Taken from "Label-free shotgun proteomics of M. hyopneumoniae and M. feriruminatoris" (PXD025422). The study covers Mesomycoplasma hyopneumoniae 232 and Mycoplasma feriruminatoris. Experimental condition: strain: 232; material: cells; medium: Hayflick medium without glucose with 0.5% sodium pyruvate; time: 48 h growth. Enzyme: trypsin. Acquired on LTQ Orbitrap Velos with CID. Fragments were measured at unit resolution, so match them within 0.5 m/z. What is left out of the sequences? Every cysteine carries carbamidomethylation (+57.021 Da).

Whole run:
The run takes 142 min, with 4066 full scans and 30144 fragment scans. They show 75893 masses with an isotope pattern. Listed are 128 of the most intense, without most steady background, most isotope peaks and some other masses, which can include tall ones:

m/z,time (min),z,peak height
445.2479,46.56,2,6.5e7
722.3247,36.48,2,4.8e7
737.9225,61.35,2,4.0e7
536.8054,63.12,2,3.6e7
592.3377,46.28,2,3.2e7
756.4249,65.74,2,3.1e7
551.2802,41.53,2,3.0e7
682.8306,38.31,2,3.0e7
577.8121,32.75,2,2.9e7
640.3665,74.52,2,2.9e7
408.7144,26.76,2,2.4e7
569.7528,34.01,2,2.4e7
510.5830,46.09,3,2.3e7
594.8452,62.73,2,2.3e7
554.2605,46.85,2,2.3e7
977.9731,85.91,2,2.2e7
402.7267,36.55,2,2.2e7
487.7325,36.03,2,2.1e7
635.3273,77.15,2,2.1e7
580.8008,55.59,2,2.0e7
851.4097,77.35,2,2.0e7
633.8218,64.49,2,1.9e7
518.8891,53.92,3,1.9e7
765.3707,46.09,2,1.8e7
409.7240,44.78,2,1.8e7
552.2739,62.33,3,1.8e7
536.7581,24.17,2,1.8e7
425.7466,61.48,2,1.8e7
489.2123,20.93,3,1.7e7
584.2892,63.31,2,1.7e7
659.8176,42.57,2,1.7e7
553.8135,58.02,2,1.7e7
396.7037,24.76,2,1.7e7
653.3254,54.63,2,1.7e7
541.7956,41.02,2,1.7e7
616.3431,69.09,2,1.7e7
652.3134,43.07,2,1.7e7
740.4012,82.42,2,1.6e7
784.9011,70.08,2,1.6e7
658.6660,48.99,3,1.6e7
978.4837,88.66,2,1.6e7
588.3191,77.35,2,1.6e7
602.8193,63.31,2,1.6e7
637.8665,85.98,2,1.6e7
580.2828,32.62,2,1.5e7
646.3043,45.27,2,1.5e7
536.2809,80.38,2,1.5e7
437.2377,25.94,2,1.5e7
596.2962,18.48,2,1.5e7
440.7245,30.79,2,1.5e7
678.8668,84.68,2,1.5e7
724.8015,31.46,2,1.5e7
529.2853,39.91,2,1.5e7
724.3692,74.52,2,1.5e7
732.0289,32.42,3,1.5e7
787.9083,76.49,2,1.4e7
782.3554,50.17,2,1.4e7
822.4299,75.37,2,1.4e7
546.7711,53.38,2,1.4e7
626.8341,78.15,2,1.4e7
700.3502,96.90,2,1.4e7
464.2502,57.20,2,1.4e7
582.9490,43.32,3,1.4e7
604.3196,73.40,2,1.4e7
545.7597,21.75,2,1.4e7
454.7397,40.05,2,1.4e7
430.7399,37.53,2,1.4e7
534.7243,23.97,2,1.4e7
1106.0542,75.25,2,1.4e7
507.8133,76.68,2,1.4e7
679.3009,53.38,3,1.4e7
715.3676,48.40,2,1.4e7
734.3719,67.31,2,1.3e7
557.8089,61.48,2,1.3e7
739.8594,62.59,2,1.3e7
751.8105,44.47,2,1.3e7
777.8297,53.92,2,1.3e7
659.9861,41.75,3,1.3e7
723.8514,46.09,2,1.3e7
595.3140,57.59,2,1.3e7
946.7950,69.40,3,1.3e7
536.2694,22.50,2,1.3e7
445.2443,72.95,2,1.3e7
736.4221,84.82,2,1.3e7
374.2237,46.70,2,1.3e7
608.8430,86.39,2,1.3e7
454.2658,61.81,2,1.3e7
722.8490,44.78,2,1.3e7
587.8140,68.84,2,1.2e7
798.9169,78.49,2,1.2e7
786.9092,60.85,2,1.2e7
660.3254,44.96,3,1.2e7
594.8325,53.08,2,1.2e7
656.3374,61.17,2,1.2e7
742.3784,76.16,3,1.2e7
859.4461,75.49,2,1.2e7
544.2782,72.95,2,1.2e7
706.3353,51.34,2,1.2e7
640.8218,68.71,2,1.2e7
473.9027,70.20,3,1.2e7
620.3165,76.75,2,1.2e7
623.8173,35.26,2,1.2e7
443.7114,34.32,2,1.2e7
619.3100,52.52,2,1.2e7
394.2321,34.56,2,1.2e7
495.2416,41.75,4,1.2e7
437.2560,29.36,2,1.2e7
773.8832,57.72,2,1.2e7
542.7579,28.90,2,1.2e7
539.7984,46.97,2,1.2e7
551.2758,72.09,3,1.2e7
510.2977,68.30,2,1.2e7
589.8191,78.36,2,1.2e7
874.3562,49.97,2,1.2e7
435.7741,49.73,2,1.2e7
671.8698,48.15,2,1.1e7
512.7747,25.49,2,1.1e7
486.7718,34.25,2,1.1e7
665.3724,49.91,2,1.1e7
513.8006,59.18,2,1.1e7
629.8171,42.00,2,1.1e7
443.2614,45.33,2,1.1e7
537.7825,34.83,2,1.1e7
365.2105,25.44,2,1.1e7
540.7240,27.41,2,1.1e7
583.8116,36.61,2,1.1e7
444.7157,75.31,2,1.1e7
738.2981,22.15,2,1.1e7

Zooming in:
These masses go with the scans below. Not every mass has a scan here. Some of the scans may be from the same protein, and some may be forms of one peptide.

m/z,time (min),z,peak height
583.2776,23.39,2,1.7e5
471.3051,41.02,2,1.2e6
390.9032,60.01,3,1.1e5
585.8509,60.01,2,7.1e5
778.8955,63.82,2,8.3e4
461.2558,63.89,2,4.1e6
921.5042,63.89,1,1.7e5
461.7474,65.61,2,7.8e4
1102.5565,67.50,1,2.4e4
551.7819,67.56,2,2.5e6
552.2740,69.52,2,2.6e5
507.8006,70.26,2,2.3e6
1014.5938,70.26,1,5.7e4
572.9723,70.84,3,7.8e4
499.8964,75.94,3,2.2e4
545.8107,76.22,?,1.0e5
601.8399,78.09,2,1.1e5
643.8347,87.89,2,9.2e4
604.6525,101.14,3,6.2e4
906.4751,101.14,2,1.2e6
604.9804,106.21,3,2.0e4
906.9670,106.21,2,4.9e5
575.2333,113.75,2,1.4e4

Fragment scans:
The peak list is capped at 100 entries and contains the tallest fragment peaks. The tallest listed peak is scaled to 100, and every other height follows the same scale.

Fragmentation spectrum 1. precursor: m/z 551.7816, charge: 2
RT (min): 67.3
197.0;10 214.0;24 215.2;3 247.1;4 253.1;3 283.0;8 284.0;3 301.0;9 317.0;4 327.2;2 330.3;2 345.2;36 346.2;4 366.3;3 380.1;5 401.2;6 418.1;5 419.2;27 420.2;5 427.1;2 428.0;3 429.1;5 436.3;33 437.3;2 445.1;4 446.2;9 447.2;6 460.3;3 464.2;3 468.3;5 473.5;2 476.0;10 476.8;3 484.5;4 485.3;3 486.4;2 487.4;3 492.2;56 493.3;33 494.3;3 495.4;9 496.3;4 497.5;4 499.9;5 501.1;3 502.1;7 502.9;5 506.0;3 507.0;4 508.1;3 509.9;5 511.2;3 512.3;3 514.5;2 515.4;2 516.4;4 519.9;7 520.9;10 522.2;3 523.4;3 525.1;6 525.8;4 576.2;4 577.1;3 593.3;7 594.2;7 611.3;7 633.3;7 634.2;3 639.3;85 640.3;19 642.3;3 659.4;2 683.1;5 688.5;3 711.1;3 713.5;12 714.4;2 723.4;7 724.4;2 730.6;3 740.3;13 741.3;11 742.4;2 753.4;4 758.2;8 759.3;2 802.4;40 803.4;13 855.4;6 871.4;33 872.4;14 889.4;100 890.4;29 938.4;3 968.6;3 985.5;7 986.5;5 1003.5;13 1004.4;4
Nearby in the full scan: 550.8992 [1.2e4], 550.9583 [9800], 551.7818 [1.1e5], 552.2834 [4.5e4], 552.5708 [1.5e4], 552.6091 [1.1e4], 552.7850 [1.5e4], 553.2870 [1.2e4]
Fragment ions: 345.2 [y3 +PTK], 492.2 [y4 +F], 639.3 [y5 +F], 802.4 [y6 +Y], 889.4 [y7 +S], 1003.5 [y8 +N], 214.0 [b2 +VN], 301.0 [b3 +S], 464.2 [b4 +Y], 611.3 [b5 +F], 758.2 [b6 +F], 855.4 [b7 +P], 327.2 [y3-H2O], 985.5 [y8-H2O], 197.0 [b2-NH3], 283.0 [b3-H2O], 446.2 [b4-H2O], 594.2 [b5-NH3], 740.3 [b6-H2O], 938.4 [b8-H2O], 640.3 [y5 13C], 759.3 [b6 13C], 803.4 [y6 13C], 890.4 [y7 13C], 1004.4 [y8 13C]
Top hit: VNSYFFPTK (confidence 99%)
Source protein: Protein p102 (P102, Q601M0, Mesomycoplasma hyopneumoniae)

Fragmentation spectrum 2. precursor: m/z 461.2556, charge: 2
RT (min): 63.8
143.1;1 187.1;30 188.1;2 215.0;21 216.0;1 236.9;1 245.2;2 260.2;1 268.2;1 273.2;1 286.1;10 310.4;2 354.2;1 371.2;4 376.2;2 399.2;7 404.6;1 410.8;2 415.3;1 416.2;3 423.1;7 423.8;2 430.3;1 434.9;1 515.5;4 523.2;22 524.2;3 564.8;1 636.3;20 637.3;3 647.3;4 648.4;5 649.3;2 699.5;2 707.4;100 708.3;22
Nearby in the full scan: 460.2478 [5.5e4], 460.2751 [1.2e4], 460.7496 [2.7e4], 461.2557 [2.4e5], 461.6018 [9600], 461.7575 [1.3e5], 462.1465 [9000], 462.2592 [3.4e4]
Fragment ions: 376.2 [y3 +NDK], 523.2 [y4 +F], 636.3 [y5 +I], 707.4 [y6 +A], 215.0 [b2 +TL], 286.1 [b3 +A], 399.2 [b4 +I], 245.2 [y2-NH3], 187.1 [a2], 371.2 [a4], 524.2 [y4 13C], 637.3 [y5 13C], 708.3 [y6 13C]
Top hit: TLAIFNDK (confidence 99%)
Source protein: Protein p102 (P102, Q601M0, Mesomycoplasma hyopneumoniae)

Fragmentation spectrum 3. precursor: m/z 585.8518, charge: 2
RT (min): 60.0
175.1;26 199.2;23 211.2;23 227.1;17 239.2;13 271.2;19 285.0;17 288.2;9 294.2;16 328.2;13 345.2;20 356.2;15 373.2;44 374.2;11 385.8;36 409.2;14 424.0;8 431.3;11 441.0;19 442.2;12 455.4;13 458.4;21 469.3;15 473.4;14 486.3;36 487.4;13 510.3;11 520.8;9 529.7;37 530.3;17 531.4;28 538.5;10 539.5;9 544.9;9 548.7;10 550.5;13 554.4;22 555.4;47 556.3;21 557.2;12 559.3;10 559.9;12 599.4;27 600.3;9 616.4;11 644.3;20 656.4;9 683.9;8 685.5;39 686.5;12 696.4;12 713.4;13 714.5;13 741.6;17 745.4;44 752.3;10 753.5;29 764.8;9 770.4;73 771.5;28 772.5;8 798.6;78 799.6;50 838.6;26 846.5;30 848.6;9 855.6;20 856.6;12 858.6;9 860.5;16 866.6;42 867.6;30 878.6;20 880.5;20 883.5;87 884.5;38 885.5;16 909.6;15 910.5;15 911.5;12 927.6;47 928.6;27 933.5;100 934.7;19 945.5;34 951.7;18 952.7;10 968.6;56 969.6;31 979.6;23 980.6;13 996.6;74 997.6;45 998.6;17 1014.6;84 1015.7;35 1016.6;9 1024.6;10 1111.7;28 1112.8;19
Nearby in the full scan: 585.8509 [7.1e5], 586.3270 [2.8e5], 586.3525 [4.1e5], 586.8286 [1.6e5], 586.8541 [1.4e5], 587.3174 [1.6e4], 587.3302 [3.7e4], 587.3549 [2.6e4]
Fragment ions: 175.1 [y1 +R], 288.2 [y2 +I], 458.4 [y4 +GL], 685.5 [y6 +IN], 798.6 [y7 +L], 927.6 [y8 +E], 1014.6 [y9 +S], 373.2 [b3 +RSE], 486.3 [b4 +L], 599.4 [b5 +I], 713.4 [b6 +N], 770.4 [b7 +G], 385.8 [b7++], 883.5 [b8 +L], 996.6 [b9 +I], 271.2 [y2-NH3], 909.6 [y8-H2O], 227.1 [b2-NH3], 356.2 [b3-NH3], 469.3 [b4-NH3], 979.6 [b9-NH3], 345.2 [a3], 374.2 [b3 13C], 487.4 [b4 13C], 600.3 [b5 13C], 686.5 [y6 13C], 771.5 [b7 13C], 799.6 [y7 13C], 884.5 [b8 13C], 928.6 [y8 13C], 980.6 [b9-NH3 13C], 997.6 [b9 13C], 1015.7 [y9 13C]
Top hit: RSELINGLIR (confidence 99%)
Source protein: Protein p102 (P102, Q601M0, Mesomycoplasma hyopneumoniae)

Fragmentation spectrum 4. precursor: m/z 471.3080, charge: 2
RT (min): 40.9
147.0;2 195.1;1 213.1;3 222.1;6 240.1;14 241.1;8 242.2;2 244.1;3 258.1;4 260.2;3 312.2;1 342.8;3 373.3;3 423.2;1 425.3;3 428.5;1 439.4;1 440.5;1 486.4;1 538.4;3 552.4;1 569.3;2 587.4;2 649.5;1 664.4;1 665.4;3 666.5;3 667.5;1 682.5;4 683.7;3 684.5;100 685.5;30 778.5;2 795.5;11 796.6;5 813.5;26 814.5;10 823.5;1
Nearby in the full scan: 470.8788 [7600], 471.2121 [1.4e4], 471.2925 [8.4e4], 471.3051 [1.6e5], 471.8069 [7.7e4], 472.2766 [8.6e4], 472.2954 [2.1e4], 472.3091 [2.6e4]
Fragment ions: 260.2 [y2 +LK], 373.3 [y3 +I], 684.5 [y6 +PTI], 342.8 [y6++], 813.5 [y7 +E], 258.1 [b2 +KE], 569.3 [b5 +PTI], 682.5 [b6 +I], 795.5 [b7 +L], 240.1 [b2-H2O], 664.4 [b6-H2O], 665.4 [b6-NH3], 778.5 [b7-NH3], 685.5 [y6 13C], 814.5 [y7 13C]
Top hit: KEPTIILK (confidence 90%)
Source protein: Protein p102 (P102, Q601M0, Mesomycoplasma hyopneumoniae)

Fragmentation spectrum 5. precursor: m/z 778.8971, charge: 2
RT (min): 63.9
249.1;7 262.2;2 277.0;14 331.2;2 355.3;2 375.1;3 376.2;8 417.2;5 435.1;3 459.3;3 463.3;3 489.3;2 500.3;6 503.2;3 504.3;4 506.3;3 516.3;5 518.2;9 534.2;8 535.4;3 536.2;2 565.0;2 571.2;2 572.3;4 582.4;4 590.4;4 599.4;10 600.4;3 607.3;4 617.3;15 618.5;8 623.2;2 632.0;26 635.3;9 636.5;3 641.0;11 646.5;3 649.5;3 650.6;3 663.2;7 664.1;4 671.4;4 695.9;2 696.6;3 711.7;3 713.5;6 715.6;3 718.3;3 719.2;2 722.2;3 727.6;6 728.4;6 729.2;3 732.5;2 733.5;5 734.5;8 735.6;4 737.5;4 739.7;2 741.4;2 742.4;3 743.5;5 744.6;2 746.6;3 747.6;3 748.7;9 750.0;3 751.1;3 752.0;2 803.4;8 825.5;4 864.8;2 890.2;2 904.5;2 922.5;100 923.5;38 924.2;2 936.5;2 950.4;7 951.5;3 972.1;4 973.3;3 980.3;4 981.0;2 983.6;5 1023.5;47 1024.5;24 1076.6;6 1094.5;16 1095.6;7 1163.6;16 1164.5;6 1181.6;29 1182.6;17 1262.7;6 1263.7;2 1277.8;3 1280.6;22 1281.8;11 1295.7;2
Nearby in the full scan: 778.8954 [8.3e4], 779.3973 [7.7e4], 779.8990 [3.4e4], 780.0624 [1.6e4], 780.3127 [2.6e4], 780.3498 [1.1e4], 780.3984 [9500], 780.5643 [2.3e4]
Fragment ions: 262.2 [y2 +DK], 504.3 [y4 +EI], 825.5 [y7 +ASY], 922.5 [y8 +P], 1023.5 [y9 +T], 1094.5 [y10 +A], 1181.6 [y11 +S], 1280.6 [y12 +V], 641.0 [y12++], 277.0 [b2 +IY], 376.2 [b3 +V], 463.3 [b4 +S], 534.2 [b5 +A], 635.3 [b6 +T], 732.5 [b7 +P], 803.4 [b8 +A], 1182.6 [b11 +SYE], 1295.7 [b12 +I], 904.5 [y8-H2O], 1163.6 [y11-H2O], 1262.7 [y12-H2O], 632.0 [y12-H2O++], 516.3 [b5-H2O], 617.3 [b6-H2O], 249.1 [a2], 506.3 [a5], 607.3 [a6], 535.4 [b5 13C], 636.5 [b6 13C], 923.5 [y8 13C], 1024.5 [y9 13C], 1095.6 [y10 13C], 1281.8 [y12 13C]
Top hit: IYVSATPASYEIDK (confidence 99%)
Source protein: UvrABC system protein B (uvrB, Q5ZZN8, Mesomycoplasma hyopneumoniae)

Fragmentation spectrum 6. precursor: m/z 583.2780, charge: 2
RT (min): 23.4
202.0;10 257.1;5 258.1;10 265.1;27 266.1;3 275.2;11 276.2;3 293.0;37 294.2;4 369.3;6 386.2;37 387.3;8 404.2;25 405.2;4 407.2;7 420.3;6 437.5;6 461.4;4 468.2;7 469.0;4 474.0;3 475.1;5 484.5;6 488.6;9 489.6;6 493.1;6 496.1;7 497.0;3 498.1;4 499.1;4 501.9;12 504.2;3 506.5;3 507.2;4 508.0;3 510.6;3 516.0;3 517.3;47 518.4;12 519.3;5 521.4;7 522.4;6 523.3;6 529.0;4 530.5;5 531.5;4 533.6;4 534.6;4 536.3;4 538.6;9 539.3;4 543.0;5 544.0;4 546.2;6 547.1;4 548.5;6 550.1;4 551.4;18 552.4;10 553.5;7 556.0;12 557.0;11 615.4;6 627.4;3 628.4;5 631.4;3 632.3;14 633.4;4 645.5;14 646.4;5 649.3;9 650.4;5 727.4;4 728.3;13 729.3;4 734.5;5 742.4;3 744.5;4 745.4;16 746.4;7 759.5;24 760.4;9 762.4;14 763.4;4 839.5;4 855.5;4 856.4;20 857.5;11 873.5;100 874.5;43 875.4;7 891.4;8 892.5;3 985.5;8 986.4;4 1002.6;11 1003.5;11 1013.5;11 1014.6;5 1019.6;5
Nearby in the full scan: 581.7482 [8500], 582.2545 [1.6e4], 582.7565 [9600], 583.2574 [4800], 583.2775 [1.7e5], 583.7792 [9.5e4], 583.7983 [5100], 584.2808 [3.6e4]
Fragment ions: 275.2 [y2 +QK], 404.2 [y3 +E], 517.3 [y4 +I], 645.5 [y5 +Q], 759.5 [y6 +N], 873.5 [y7 +N], 1002.6 [y8 +E], 501.9 [y8++], 293.0 [b2 +YE], 407.2 [b3 +N], 521.4 [b4 +N], 649.3 [b5 +Q], 762.4 [b6 +I], 891.4 [b7 +E], 1019.6 [b8 +Q], 258.1 [y2-NH3], 386.2 [y3-H2O], 627.4 [y5-H2O], 742.4 [y6-NH3], 855.5 [y7-H2O], 856.4 [y7-NH3], 985.5 [y8-NH3], 504.2 [b4-NH3], 631.4 [b5-H2O], 632.3 [b5-NH3], 745.4 [b6-NH3], 265.1 [a2], 387.3 [y3-H2O 13C], 405.2 [y3 13C], 518.4 [y4 13C], 633.4 [b5-NH3 13C], 646.4 [y5 13C], 650.4 [b5 13C], 746.4 [b6-NH3 13C], 760.4 [y6 13C], 763.4 [b6 13C], 857.5 [y7-NH3 13C], 874.5 [y7 13C], 892.5 [b7 13C], 986.4 [y8-NH3 13C]
Top hit: YENNQIEQK (confidence 99%)
Source protein: UvrABC system protein B (uvrB, Q5ZZN8, Mesomycoplasma hyopneumoniae)

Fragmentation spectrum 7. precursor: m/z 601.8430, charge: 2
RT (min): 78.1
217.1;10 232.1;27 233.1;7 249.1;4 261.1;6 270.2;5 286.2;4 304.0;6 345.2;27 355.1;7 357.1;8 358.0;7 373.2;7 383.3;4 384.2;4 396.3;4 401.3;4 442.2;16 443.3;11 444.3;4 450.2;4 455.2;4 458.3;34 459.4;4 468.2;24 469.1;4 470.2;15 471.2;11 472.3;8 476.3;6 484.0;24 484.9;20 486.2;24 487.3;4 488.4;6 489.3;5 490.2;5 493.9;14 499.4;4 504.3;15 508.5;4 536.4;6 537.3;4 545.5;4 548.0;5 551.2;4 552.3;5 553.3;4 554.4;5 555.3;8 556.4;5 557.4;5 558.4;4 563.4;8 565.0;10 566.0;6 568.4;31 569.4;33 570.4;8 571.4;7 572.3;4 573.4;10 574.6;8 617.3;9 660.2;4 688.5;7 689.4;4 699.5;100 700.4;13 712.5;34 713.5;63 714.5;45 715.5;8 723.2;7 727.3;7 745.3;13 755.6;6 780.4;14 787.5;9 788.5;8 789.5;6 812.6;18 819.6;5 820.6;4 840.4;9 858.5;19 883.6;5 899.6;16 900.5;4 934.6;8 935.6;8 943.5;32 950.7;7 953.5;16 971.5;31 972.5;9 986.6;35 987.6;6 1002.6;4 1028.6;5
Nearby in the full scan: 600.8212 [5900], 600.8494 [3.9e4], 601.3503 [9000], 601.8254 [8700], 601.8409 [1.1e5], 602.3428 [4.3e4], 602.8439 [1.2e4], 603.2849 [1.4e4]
Fragment ions: 232.1 [y2 +GR], 345.2 [y3 +I], 458.3 [y4 +I], 699.5 [y6 +IQ], 812.6 [y7 +L], 899.6 [y8 +S], 986.6 [y9 +S], 493.9 [y9++], 217.1 [b2 +SE], 304.0 [b3 +S], 504.3 [b5 +SL], 617.3 [b6 +I], 745.3 [b7 +Q], 858.5 [b8 +I], 971.5 [b9 +I], 1028.6 [b10 +G], 569.4 [y5-NH3], 286.2 [b3-H2O], 373.2 [b4-H2O], 486.2 [b5-H2O], 727.3 [b7-H2O], 840.4 [b8-H2O], 953.5 [b9-H2O], 459.4 [y4 13C], 487.3 [b5-H2O 13C], 570.4 [y5-NH3 13C], 700.4 [y6 13C], 900.5 [y8 13C], 972.5 [b9 13C], 987.6 [y9 13C]
Top hit: SESSLIQIIGR (confidence 99%)
Source protein: UvrABC system protein B (uvrB, Q5ZZN8, Mesomycoplasma hyopneumoniae)

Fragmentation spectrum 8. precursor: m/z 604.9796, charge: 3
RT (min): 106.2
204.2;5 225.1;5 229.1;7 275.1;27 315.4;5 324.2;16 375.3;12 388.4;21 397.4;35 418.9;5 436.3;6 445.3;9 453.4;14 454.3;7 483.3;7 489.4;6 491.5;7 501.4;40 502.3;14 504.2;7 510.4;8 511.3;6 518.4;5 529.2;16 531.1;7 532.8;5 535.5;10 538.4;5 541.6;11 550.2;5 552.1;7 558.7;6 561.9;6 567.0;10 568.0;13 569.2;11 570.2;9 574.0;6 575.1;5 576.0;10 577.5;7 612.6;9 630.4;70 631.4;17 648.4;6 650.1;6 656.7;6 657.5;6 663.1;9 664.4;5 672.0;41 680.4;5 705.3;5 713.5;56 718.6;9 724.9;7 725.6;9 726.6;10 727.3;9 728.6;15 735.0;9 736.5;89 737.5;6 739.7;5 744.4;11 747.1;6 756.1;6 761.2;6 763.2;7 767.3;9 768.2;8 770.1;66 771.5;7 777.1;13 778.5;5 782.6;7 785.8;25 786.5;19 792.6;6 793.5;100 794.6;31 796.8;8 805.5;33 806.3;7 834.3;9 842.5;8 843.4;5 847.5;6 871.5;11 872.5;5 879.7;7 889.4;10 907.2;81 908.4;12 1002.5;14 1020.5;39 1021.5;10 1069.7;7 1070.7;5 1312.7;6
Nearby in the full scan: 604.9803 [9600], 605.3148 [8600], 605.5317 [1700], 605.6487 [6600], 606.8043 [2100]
Fragment ions: 204.2 [y2 +GK], 275.1 [y3 +A], 388.4 [y4 +L], 501.4 [y5 +I], 630.4 [y6 +E], 793.5 [y7 +Y], 397.4 [y7++], 1069.7 [y9 +YL], 535.5 [y9++], 672.0 [y12++ +N[Deamidated]GT], 736.5 [y13++ +E], 785.8 [y14++ +V], 842.5 [y15++ +I], 744.4 [b7], 1020.5 [b9 +YL], 1312.7 [b11 +YE], 713.5 [b12++ +I], 770.1 [b13++ +L], 805.5 [b14++ +A], 663.1 [y12-H2O++], 777.1 [y14-H2O++], 324.2 [b3-H2O], 727.3 [b7-NH3], 1002.5 [b9-H2O], 502.3 [y5 13C], 631.4 [y6 13C], 794.6 [y7 13C], 1021.5 [b9 13C], 1070.7 [y9 13C]
Top hit: EIVEN[Deamidated]GTYLYEILAGK (confidence 98%)
Source protein: Protein p102 (P102, Q601M0, Mesomycoplasma hyopneumoniae)

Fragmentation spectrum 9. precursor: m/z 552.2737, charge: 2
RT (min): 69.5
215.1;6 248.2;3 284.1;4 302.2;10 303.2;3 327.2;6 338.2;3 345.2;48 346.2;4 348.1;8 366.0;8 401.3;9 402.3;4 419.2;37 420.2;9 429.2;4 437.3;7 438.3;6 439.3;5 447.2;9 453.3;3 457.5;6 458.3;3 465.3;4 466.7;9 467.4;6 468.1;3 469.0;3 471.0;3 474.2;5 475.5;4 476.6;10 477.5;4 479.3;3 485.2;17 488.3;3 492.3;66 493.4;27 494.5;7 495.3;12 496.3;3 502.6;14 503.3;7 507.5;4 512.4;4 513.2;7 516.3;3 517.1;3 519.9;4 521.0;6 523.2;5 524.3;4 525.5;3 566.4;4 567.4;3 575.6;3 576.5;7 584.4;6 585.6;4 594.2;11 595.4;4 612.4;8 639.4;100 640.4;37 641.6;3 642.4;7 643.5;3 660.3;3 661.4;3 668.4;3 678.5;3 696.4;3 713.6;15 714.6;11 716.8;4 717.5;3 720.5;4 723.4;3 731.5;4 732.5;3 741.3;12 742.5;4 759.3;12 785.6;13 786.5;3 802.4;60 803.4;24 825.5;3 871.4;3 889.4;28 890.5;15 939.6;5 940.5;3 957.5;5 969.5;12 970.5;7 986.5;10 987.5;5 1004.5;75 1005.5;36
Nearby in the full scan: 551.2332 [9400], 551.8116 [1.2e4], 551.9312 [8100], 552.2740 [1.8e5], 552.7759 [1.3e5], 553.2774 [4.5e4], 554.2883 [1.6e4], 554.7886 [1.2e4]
Relative to scan 1, the neutral mass is about 0.98 Da heavier. Recurring here: that scan's y3, y4, y5, y6 and y7.
Fragment ions: 248.2 [y2 +TK], 345.2 [y3 +P], 492.3 [y4 +F], 639.4 [y5 +F], 802.4 [y6 +Y], 889.4 [y7 +S], 1004.5 [y8 +N[Deamidated]], 215.1 [b2 +VN[Deamidated]], 302.2 [b3 +S], 465.3 [b4 +Y], 612.4 [b5 +F], 759.3 [b6 +F], 957.5 [b8 +PT], 327.2 [y3-H2O], 474.2 [y4-H2O], 871.4 [y7-H2O], 986.5 [y8-H2O], 284.1 [b3-H2O], 447.2 [b4-H2O], 594.2 [b5-H2O], 741.3 [b6-H2O], 493.4 [y4 13C], 640.4 [y5 13C], 742.5 [b6-H2O 13C], 803.4 [y6 13C], 890.5 [y7 13C], 1005.5 [y8 13C]
Top hit: VN[Deamidated]SYFFPTK (confidence 99%)
Source protein: Protein p102 (P102, Q601M0, Mesomycoplasma hyopneumoniae)

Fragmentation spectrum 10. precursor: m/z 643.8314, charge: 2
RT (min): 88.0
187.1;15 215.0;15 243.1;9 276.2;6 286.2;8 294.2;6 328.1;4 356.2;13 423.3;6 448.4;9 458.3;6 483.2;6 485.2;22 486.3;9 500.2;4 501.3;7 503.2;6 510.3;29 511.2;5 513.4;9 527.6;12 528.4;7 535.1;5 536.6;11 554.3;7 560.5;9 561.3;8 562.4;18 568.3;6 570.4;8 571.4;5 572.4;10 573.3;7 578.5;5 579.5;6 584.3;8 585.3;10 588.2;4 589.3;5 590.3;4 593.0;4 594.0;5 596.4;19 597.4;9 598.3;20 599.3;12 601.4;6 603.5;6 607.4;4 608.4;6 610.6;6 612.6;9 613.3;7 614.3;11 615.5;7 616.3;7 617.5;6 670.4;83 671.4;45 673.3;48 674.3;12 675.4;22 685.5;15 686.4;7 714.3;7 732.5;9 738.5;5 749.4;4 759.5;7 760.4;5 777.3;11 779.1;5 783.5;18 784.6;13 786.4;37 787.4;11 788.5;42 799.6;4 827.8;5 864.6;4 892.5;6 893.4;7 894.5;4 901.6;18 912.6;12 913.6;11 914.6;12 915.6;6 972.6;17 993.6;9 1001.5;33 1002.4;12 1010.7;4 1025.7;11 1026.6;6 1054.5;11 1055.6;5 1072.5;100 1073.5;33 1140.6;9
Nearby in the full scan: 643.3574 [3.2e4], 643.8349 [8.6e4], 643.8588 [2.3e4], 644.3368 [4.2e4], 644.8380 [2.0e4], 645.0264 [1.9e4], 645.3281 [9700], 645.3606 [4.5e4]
Fragment ions: 294.2 [y2 +FK], 423.3 [y3 +E], 510.3 [y4 +S], 673.3 [y5 +Y], 786.4 [y6 +L], 914.6 [y7 +Q], 1001.5 [y8 +S], 1072.5 [y9 +A], 215.0 [b2 +TL], 286.2 [b3 +A], 501.3 [b5 +SQ], 614.3 [b6 +L], 777.3 [b7 +Y], 993.6 [b9 +SE], 1140.6 [b10 +F], 276.2 [y2-H2O], 1054.5 [y9-H2O], 483.2 [b5-H2O], 596.4 [b6-H2O], 759.5 [b7-H2O], 187.1 [a2], 749.4 [a7], 511.2 [y4 13C], 597.4 [b6-H2O 13C], 674.3 [y5 13C], 787.4 [y6 13C], 915.6 [y7 13C], 1002.4 [y8 13C], 1073.5 [y9 13C]
Top hit: TLASQLYSEFK (confidence 90%)
Source protein: UvrABC system protein B (uvrB, Q5ZZN8, Mesomycoplasma hyopneumoniae)

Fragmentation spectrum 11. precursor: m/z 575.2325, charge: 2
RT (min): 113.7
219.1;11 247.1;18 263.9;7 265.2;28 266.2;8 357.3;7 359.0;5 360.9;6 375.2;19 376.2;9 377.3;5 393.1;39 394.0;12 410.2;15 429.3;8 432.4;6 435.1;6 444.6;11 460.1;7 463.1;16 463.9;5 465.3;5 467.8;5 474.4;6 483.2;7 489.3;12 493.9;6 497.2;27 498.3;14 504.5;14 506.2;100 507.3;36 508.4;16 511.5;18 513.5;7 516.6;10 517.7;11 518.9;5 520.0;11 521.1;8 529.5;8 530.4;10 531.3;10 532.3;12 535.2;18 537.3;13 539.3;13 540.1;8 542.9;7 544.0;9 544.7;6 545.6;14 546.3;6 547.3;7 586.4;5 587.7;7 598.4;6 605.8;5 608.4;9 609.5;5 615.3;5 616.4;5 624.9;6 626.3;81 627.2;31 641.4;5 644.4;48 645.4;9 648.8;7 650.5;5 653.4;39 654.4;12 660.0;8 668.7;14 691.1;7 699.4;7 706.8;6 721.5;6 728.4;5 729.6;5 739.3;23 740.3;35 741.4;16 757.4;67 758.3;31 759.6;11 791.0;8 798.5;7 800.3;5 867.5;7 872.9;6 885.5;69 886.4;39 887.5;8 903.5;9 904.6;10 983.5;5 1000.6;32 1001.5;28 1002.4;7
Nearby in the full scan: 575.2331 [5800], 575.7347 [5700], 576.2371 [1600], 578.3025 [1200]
Fragment ions: 265.2 [y2 +DM], 393.1 [y3 +Q], 506.2 [y4 +L], 653.4 [y5 +F], 740.3 [y6 +S], 903.5 [y7 +Y], 247.1 [b2 +DM], 410.2 [b3 +Y], 497.2 [b4 +S], 644.4 [b5 +F], 757.4 [b6 +L], 885.5 [b7 +Q], 1000.6 [b8 +D], 375.2 [y3-H2O], 489.3 [y4-NH3], 626.3 [b5-H2O], 739.3 [b6-H2O], 219.1 [a2], 394.0 [y3 13C], 507.3 [y4 13C], 627.2 [b5-H2O 13C], 645.4 [b5 13C], 654.4 [y5 13C], 741.4 [y6 13C], 758.3 [b6 13C], 886.4 [b7 13C]
Top hit: DMYSFLQDM (confidence 99%)

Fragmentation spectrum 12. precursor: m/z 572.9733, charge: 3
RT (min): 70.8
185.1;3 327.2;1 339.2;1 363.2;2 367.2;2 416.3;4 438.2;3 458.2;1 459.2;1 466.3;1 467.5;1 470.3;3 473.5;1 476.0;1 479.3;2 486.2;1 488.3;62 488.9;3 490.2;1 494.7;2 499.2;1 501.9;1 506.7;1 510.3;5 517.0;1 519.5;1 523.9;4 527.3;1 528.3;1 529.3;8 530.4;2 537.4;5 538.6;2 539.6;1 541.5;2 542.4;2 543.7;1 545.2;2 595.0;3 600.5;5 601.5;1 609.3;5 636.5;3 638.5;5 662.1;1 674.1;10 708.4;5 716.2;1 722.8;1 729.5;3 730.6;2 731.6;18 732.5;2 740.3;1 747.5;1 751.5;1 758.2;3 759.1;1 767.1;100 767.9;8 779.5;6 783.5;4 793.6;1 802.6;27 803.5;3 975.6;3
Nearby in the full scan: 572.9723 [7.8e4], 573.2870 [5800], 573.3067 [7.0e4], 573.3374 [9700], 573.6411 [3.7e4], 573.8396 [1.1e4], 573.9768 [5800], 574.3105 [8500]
Fragment ions: 416.3 [y3 +QIR], 529.3 [y4 +I], 600.5 [y5 +A], 729.5 [y6 +E], 638.5 [y10++], 674.1 [y11++ +A], 731.6 [y12++ +D], 488.3 [y12+++], 767.1 [y13++ +A], 802.6 [y14++ +A], 185.1 [b2 +IA], 595.0 [b11++], 530.4 [y4 13C], 601.5 [y5 13C], 730.6 [y6 13C]
Top hit: IAADANRFEEAIQIR (confidence 99%)
Source protein: UvrABC system protein B (uvrB, Q5ZZN8, Mesomycoplasma hyopneumoniae)

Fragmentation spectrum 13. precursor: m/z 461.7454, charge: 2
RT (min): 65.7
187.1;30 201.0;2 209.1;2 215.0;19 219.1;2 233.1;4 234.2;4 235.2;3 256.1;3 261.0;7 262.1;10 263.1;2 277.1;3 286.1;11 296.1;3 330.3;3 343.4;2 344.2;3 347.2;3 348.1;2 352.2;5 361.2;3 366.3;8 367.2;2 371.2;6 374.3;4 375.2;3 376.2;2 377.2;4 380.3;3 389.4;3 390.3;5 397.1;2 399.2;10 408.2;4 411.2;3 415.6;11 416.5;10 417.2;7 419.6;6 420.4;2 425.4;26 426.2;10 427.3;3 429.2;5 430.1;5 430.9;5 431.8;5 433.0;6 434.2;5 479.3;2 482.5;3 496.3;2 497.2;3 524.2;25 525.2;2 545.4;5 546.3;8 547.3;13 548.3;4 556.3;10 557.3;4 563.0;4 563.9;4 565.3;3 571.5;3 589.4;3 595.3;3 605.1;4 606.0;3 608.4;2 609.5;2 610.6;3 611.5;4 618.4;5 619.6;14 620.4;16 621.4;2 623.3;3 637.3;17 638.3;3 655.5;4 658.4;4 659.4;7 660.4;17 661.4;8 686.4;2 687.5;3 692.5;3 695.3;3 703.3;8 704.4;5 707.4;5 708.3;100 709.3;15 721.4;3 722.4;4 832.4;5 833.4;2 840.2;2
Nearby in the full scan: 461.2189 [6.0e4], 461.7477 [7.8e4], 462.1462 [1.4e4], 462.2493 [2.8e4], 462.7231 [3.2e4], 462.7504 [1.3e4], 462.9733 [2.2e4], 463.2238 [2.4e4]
Relative to scan 2, the neutral mass is about 0.98 Da heavier. Shared peaks include scan 2's b2, b3 and b4.
Fragment ions: 262.1 [y2 +DK], 377.2 [y3 +N[Deamidated]], 524.2 [y4 +F], 637.3 [y5 +I], 708.3 [y6 +A], 215.0 [b2 +TL], 286.1 [b3 +A], 399.2 [b4 +I], 546.3 [b5 +F], 187.1 [a2], 525.2 [y4 13C], 638.3 [y5 13C], 709.3 [y6 13C]
Top hit: TLAIFN[Deamidated]DK (confidence 95%)
Source protein: Protein p102 (P102, Q601M0, Mesomycoplasma hyopneumoniae)

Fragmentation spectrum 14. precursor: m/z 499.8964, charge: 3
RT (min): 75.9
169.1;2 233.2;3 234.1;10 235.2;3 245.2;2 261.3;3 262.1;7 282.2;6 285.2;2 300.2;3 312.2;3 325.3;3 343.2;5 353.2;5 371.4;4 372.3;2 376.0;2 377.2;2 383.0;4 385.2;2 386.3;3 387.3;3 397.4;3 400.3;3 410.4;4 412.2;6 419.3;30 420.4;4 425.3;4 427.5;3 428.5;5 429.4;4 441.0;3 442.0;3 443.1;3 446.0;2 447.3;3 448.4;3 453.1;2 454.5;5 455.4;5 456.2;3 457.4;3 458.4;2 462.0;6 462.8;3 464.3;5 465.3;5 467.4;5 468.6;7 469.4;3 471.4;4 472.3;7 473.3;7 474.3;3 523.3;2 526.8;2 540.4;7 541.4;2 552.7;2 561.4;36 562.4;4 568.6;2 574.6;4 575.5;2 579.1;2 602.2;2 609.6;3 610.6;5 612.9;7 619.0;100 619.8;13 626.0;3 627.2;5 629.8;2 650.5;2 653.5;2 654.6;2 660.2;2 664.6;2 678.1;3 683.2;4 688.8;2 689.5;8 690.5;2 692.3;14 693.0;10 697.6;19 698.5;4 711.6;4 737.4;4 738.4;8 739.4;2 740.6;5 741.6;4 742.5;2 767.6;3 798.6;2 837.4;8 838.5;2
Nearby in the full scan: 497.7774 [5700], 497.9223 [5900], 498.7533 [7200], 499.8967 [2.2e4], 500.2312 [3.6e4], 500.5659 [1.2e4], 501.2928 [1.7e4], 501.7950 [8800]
Fragment ions: -
Top hit: none found

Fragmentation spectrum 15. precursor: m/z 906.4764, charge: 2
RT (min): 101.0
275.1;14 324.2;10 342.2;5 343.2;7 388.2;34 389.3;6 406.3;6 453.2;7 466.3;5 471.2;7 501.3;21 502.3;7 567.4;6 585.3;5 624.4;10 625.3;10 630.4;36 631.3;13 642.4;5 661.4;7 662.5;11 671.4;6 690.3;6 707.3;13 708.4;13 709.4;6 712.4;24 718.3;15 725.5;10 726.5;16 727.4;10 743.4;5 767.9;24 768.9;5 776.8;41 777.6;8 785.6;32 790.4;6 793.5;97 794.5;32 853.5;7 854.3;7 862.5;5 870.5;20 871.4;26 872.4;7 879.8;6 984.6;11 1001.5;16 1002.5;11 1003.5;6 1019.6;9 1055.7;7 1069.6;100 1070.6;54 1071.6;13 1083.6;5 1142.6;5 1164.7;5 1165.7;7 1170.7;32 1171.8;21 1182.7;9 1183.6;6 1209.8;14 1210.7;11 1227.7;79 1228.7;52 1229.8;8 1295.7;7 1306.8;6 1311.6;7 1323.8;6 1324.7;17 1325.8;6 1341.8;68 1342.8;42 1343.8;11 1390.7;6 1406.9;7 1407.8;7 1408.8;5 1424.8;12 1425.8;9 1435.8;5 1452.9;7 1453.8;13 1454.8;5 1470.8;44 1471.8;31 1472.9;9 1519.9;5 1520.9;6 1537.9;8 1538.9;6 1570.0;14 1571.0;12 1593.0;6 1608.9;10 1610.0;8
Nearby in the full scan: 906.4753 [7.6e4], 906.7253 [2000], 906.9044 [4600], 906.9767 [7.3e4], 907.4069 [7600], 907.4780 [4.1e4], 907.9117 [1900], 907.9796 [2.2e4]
Compared with scan 8, the neutral mass is about 0.98 Da lighter. The peaks in common include scan 8's y3, y4, y5, y6, y7, y9 and y14++.
Fragment ions: 275.1 [y3 +AGK], 388.2 [y4 +L], 501.3 [y5 +I], 630.4 [y6 +E], 793.5 [y7 +Y], 1069.6 [y9 +YL], 1170.7 [y10 +T], 1227.7 [y11 +G], 1341.8 [y12 +N], 671.4 [y12++], 1470.8 [y13 +E], 1570.0 [y14 +V], 785.6 [y14++], 342.2 [b3 +EIV], 471.2 [b4 +E], 585.3 [b5 +N], 642.4 [b6 +G], 743.4 [b7 +T], 1019.6 [b9 +YL], 1182.7 [b10 +Y], 1311.6 [b11 +E], 1424.8 [b12 +I], 1537.9 [b13 +L], 1608.9 [b14 +A], 1209.8 [y11-H2O], 1323.8 [y12-H2O], 1324.7 [y12-NH3], 662.5 [y12-H2O++], 1452.9 [y13-H2O], 1453.8 [y13-NH3], 324.2 [b3-H2O], 453.2 [b4-H2O], 567.4 [b5-H2O], 624.4 [b6-H2O], 725.5 [b7-H2O], 726.5 [b7-NH3], 1001.5 [b9-H2O], 1164.7 [b10-H2O], 1165.7 [b10-NH3], 1407.8 [b12-NH3], 1519.9 [b13-H2O], 1520.9 [b13-NH3], 389.3 [y4 13C], 502.3 [y5 13C], 631.3 [y6 13C], 794.5 [y7 13C], 1070.6 [y9 13C], 1171.8 [y10 13C], 1183.6 [b10 13C], 1210.7 [y11-H2O 13C], 1228.7 [y11 13C], 1325.8 [y12-NH3 13C], 1342.8 [y12 13C], 1408.8 [b12-NH3 13C], 1425.8 [b12 13C], 1454.8 [y13-NH3 13C], 1471.8 [y13 13C], 1538.9 [b13 13C], 1571.0 [y14 13C], 1610.0 [b14 13C]
Top hit: EIVENGTYLYEILAGK (confidence 99%)
Source protein: Protein p102 (P102, Q601M0, Mesomycoplasma hyopneumoniae)

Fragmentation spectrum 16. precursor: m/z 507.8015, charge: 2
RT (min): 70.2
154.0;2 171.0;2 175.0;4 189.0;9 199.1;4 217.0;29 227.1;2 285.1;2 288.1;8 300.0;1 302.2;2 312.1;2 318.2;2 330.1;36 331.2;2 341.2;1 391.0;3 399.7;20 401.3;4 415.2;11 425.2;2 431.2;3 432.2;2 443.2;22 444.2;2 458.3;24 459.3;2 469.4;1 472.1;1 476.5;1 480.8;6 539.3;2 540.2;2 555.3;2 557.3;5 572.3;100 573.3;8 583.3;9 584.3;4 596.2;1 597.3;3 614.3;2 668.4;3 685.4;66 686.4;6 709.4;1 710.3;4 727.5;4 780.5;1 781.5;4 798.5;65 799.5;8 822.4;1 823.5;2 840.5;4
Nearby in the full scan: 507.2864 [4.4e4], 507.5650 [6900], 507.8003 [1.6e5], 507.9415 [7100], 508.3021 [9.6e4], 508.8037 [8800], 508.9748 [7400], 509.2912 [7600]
Relative to scan 3, the neutral mass is about 156.10 Da lighter. Recurring here: that scan's y1, y2, y4, y6 and y7. Moved by the same mass: that scan's b3 to 217.0 (b2 here), b4 to 330.1 (b3 here), b5 to 443.2 (b4 here), b6 to 557.3 (b5 here), b7 to 614.3 (b6 here).
Fragment ions: 175.0 [y1 +R], 288.1 [y2 +I], 401.3 [y3 +L], 458.3 [y4 +G], 572.3 [y5 +N], 685.4 [y6 +I], 798.5 [y7 +L], 399.7 [y7++], 217.0 [b2 +SE], 330.1 [b3 +L], 443.2 [b4 +I], 557.3 [b5 +N], 614.3 [b6 +G], 727.5 [b7 +L], 840.5 [b8 +I], 555.3 [y5-NH3], 668.4 [y6-NH3], 781.5 [y7-NH3], 199.1 [b2-H2O], 312.1 [b3-H2O], 540.2 [b5-NH3], 597.3 [b6-NH3], 710.3 [b7-NH3], 189.0 [a2], 415.2 [a4], 444.2 [b4 13C], 459.3 [y4 13C], 573.3 [y5 13C], 686.4 [y6 13C], 799.5 [y7 13C]
Top hit: SELINGLIR (confidence 99%)
Source protein: Protein p102 (P102, Q601M0, Mesomycoplasma hyopneumoniae)

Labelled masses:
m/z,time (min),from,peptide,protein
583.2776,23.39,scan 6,YENNQIEQK,uvrB
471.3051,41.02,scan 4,KEPTIILK,P102
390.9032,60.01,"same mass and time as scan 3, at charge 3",RSELINGLIR,P102
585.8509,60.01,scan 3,RSELINGLIR,P102
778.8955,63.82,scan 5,IYVSATPASYEIDK,uvrB
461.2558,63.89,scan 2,TLAIFNDK,P102
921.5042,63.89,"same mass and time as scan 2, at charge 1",TLAIFNDK,P102
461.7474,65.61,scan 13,TLAIFN[Deamidated]DK,P102
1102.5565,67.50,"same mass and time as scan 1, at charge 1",VNSYFFPTK,P102
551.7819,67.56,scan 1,VNSYFFPTK,P102
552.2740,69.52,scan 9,VN[Deamidated]SYFFPTK,P102
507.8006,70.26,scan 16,SELINGLIR,P102
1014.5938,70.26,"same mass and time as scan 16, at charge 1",SELINGLIR,P102
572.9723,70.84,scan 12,IAADANRFEEAIQIR,uvrB
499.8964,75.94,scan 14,no label,-
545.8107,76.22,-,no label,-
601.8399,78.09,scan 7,SESSLIQIIGR,uvrB
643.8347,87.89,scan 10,TLASQLYSEFK,uvrB
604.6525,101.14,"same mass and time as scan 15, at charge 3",EIVENGTYLYEILAGK,P102
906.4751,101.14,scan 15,EIVENGTYLYEILAGK,P102
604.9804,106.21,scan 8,EIVEN[Deamidated]GTYLYEILAGK,P102
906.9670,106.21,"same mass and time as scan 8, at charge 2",EIVEN[Deamidated]GTYLYEILAGK,P102
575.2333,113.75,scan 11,DMYSFLQDM,-

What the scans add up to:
- Scans 1, 2, 3, 4, 8, 9, 13, 15 and 16: 6 peptides of Protein p102 (P102, Q601M0, Mesomycoplasma hyopneumoniae). These scans cover residues 787-802, 807-815, 864-879 and 890-899 of its 904 residues.
- Scans 5, 6, 7, 10 and 12: 5 peptides of UvrABC system protein B (uvrB, Q5ZZN8, Mesomycoplasma hyopneumoniae). These scans cover residues 91-101, 204-212, 413-426, 555-565 and 655-669 of its 679 residues.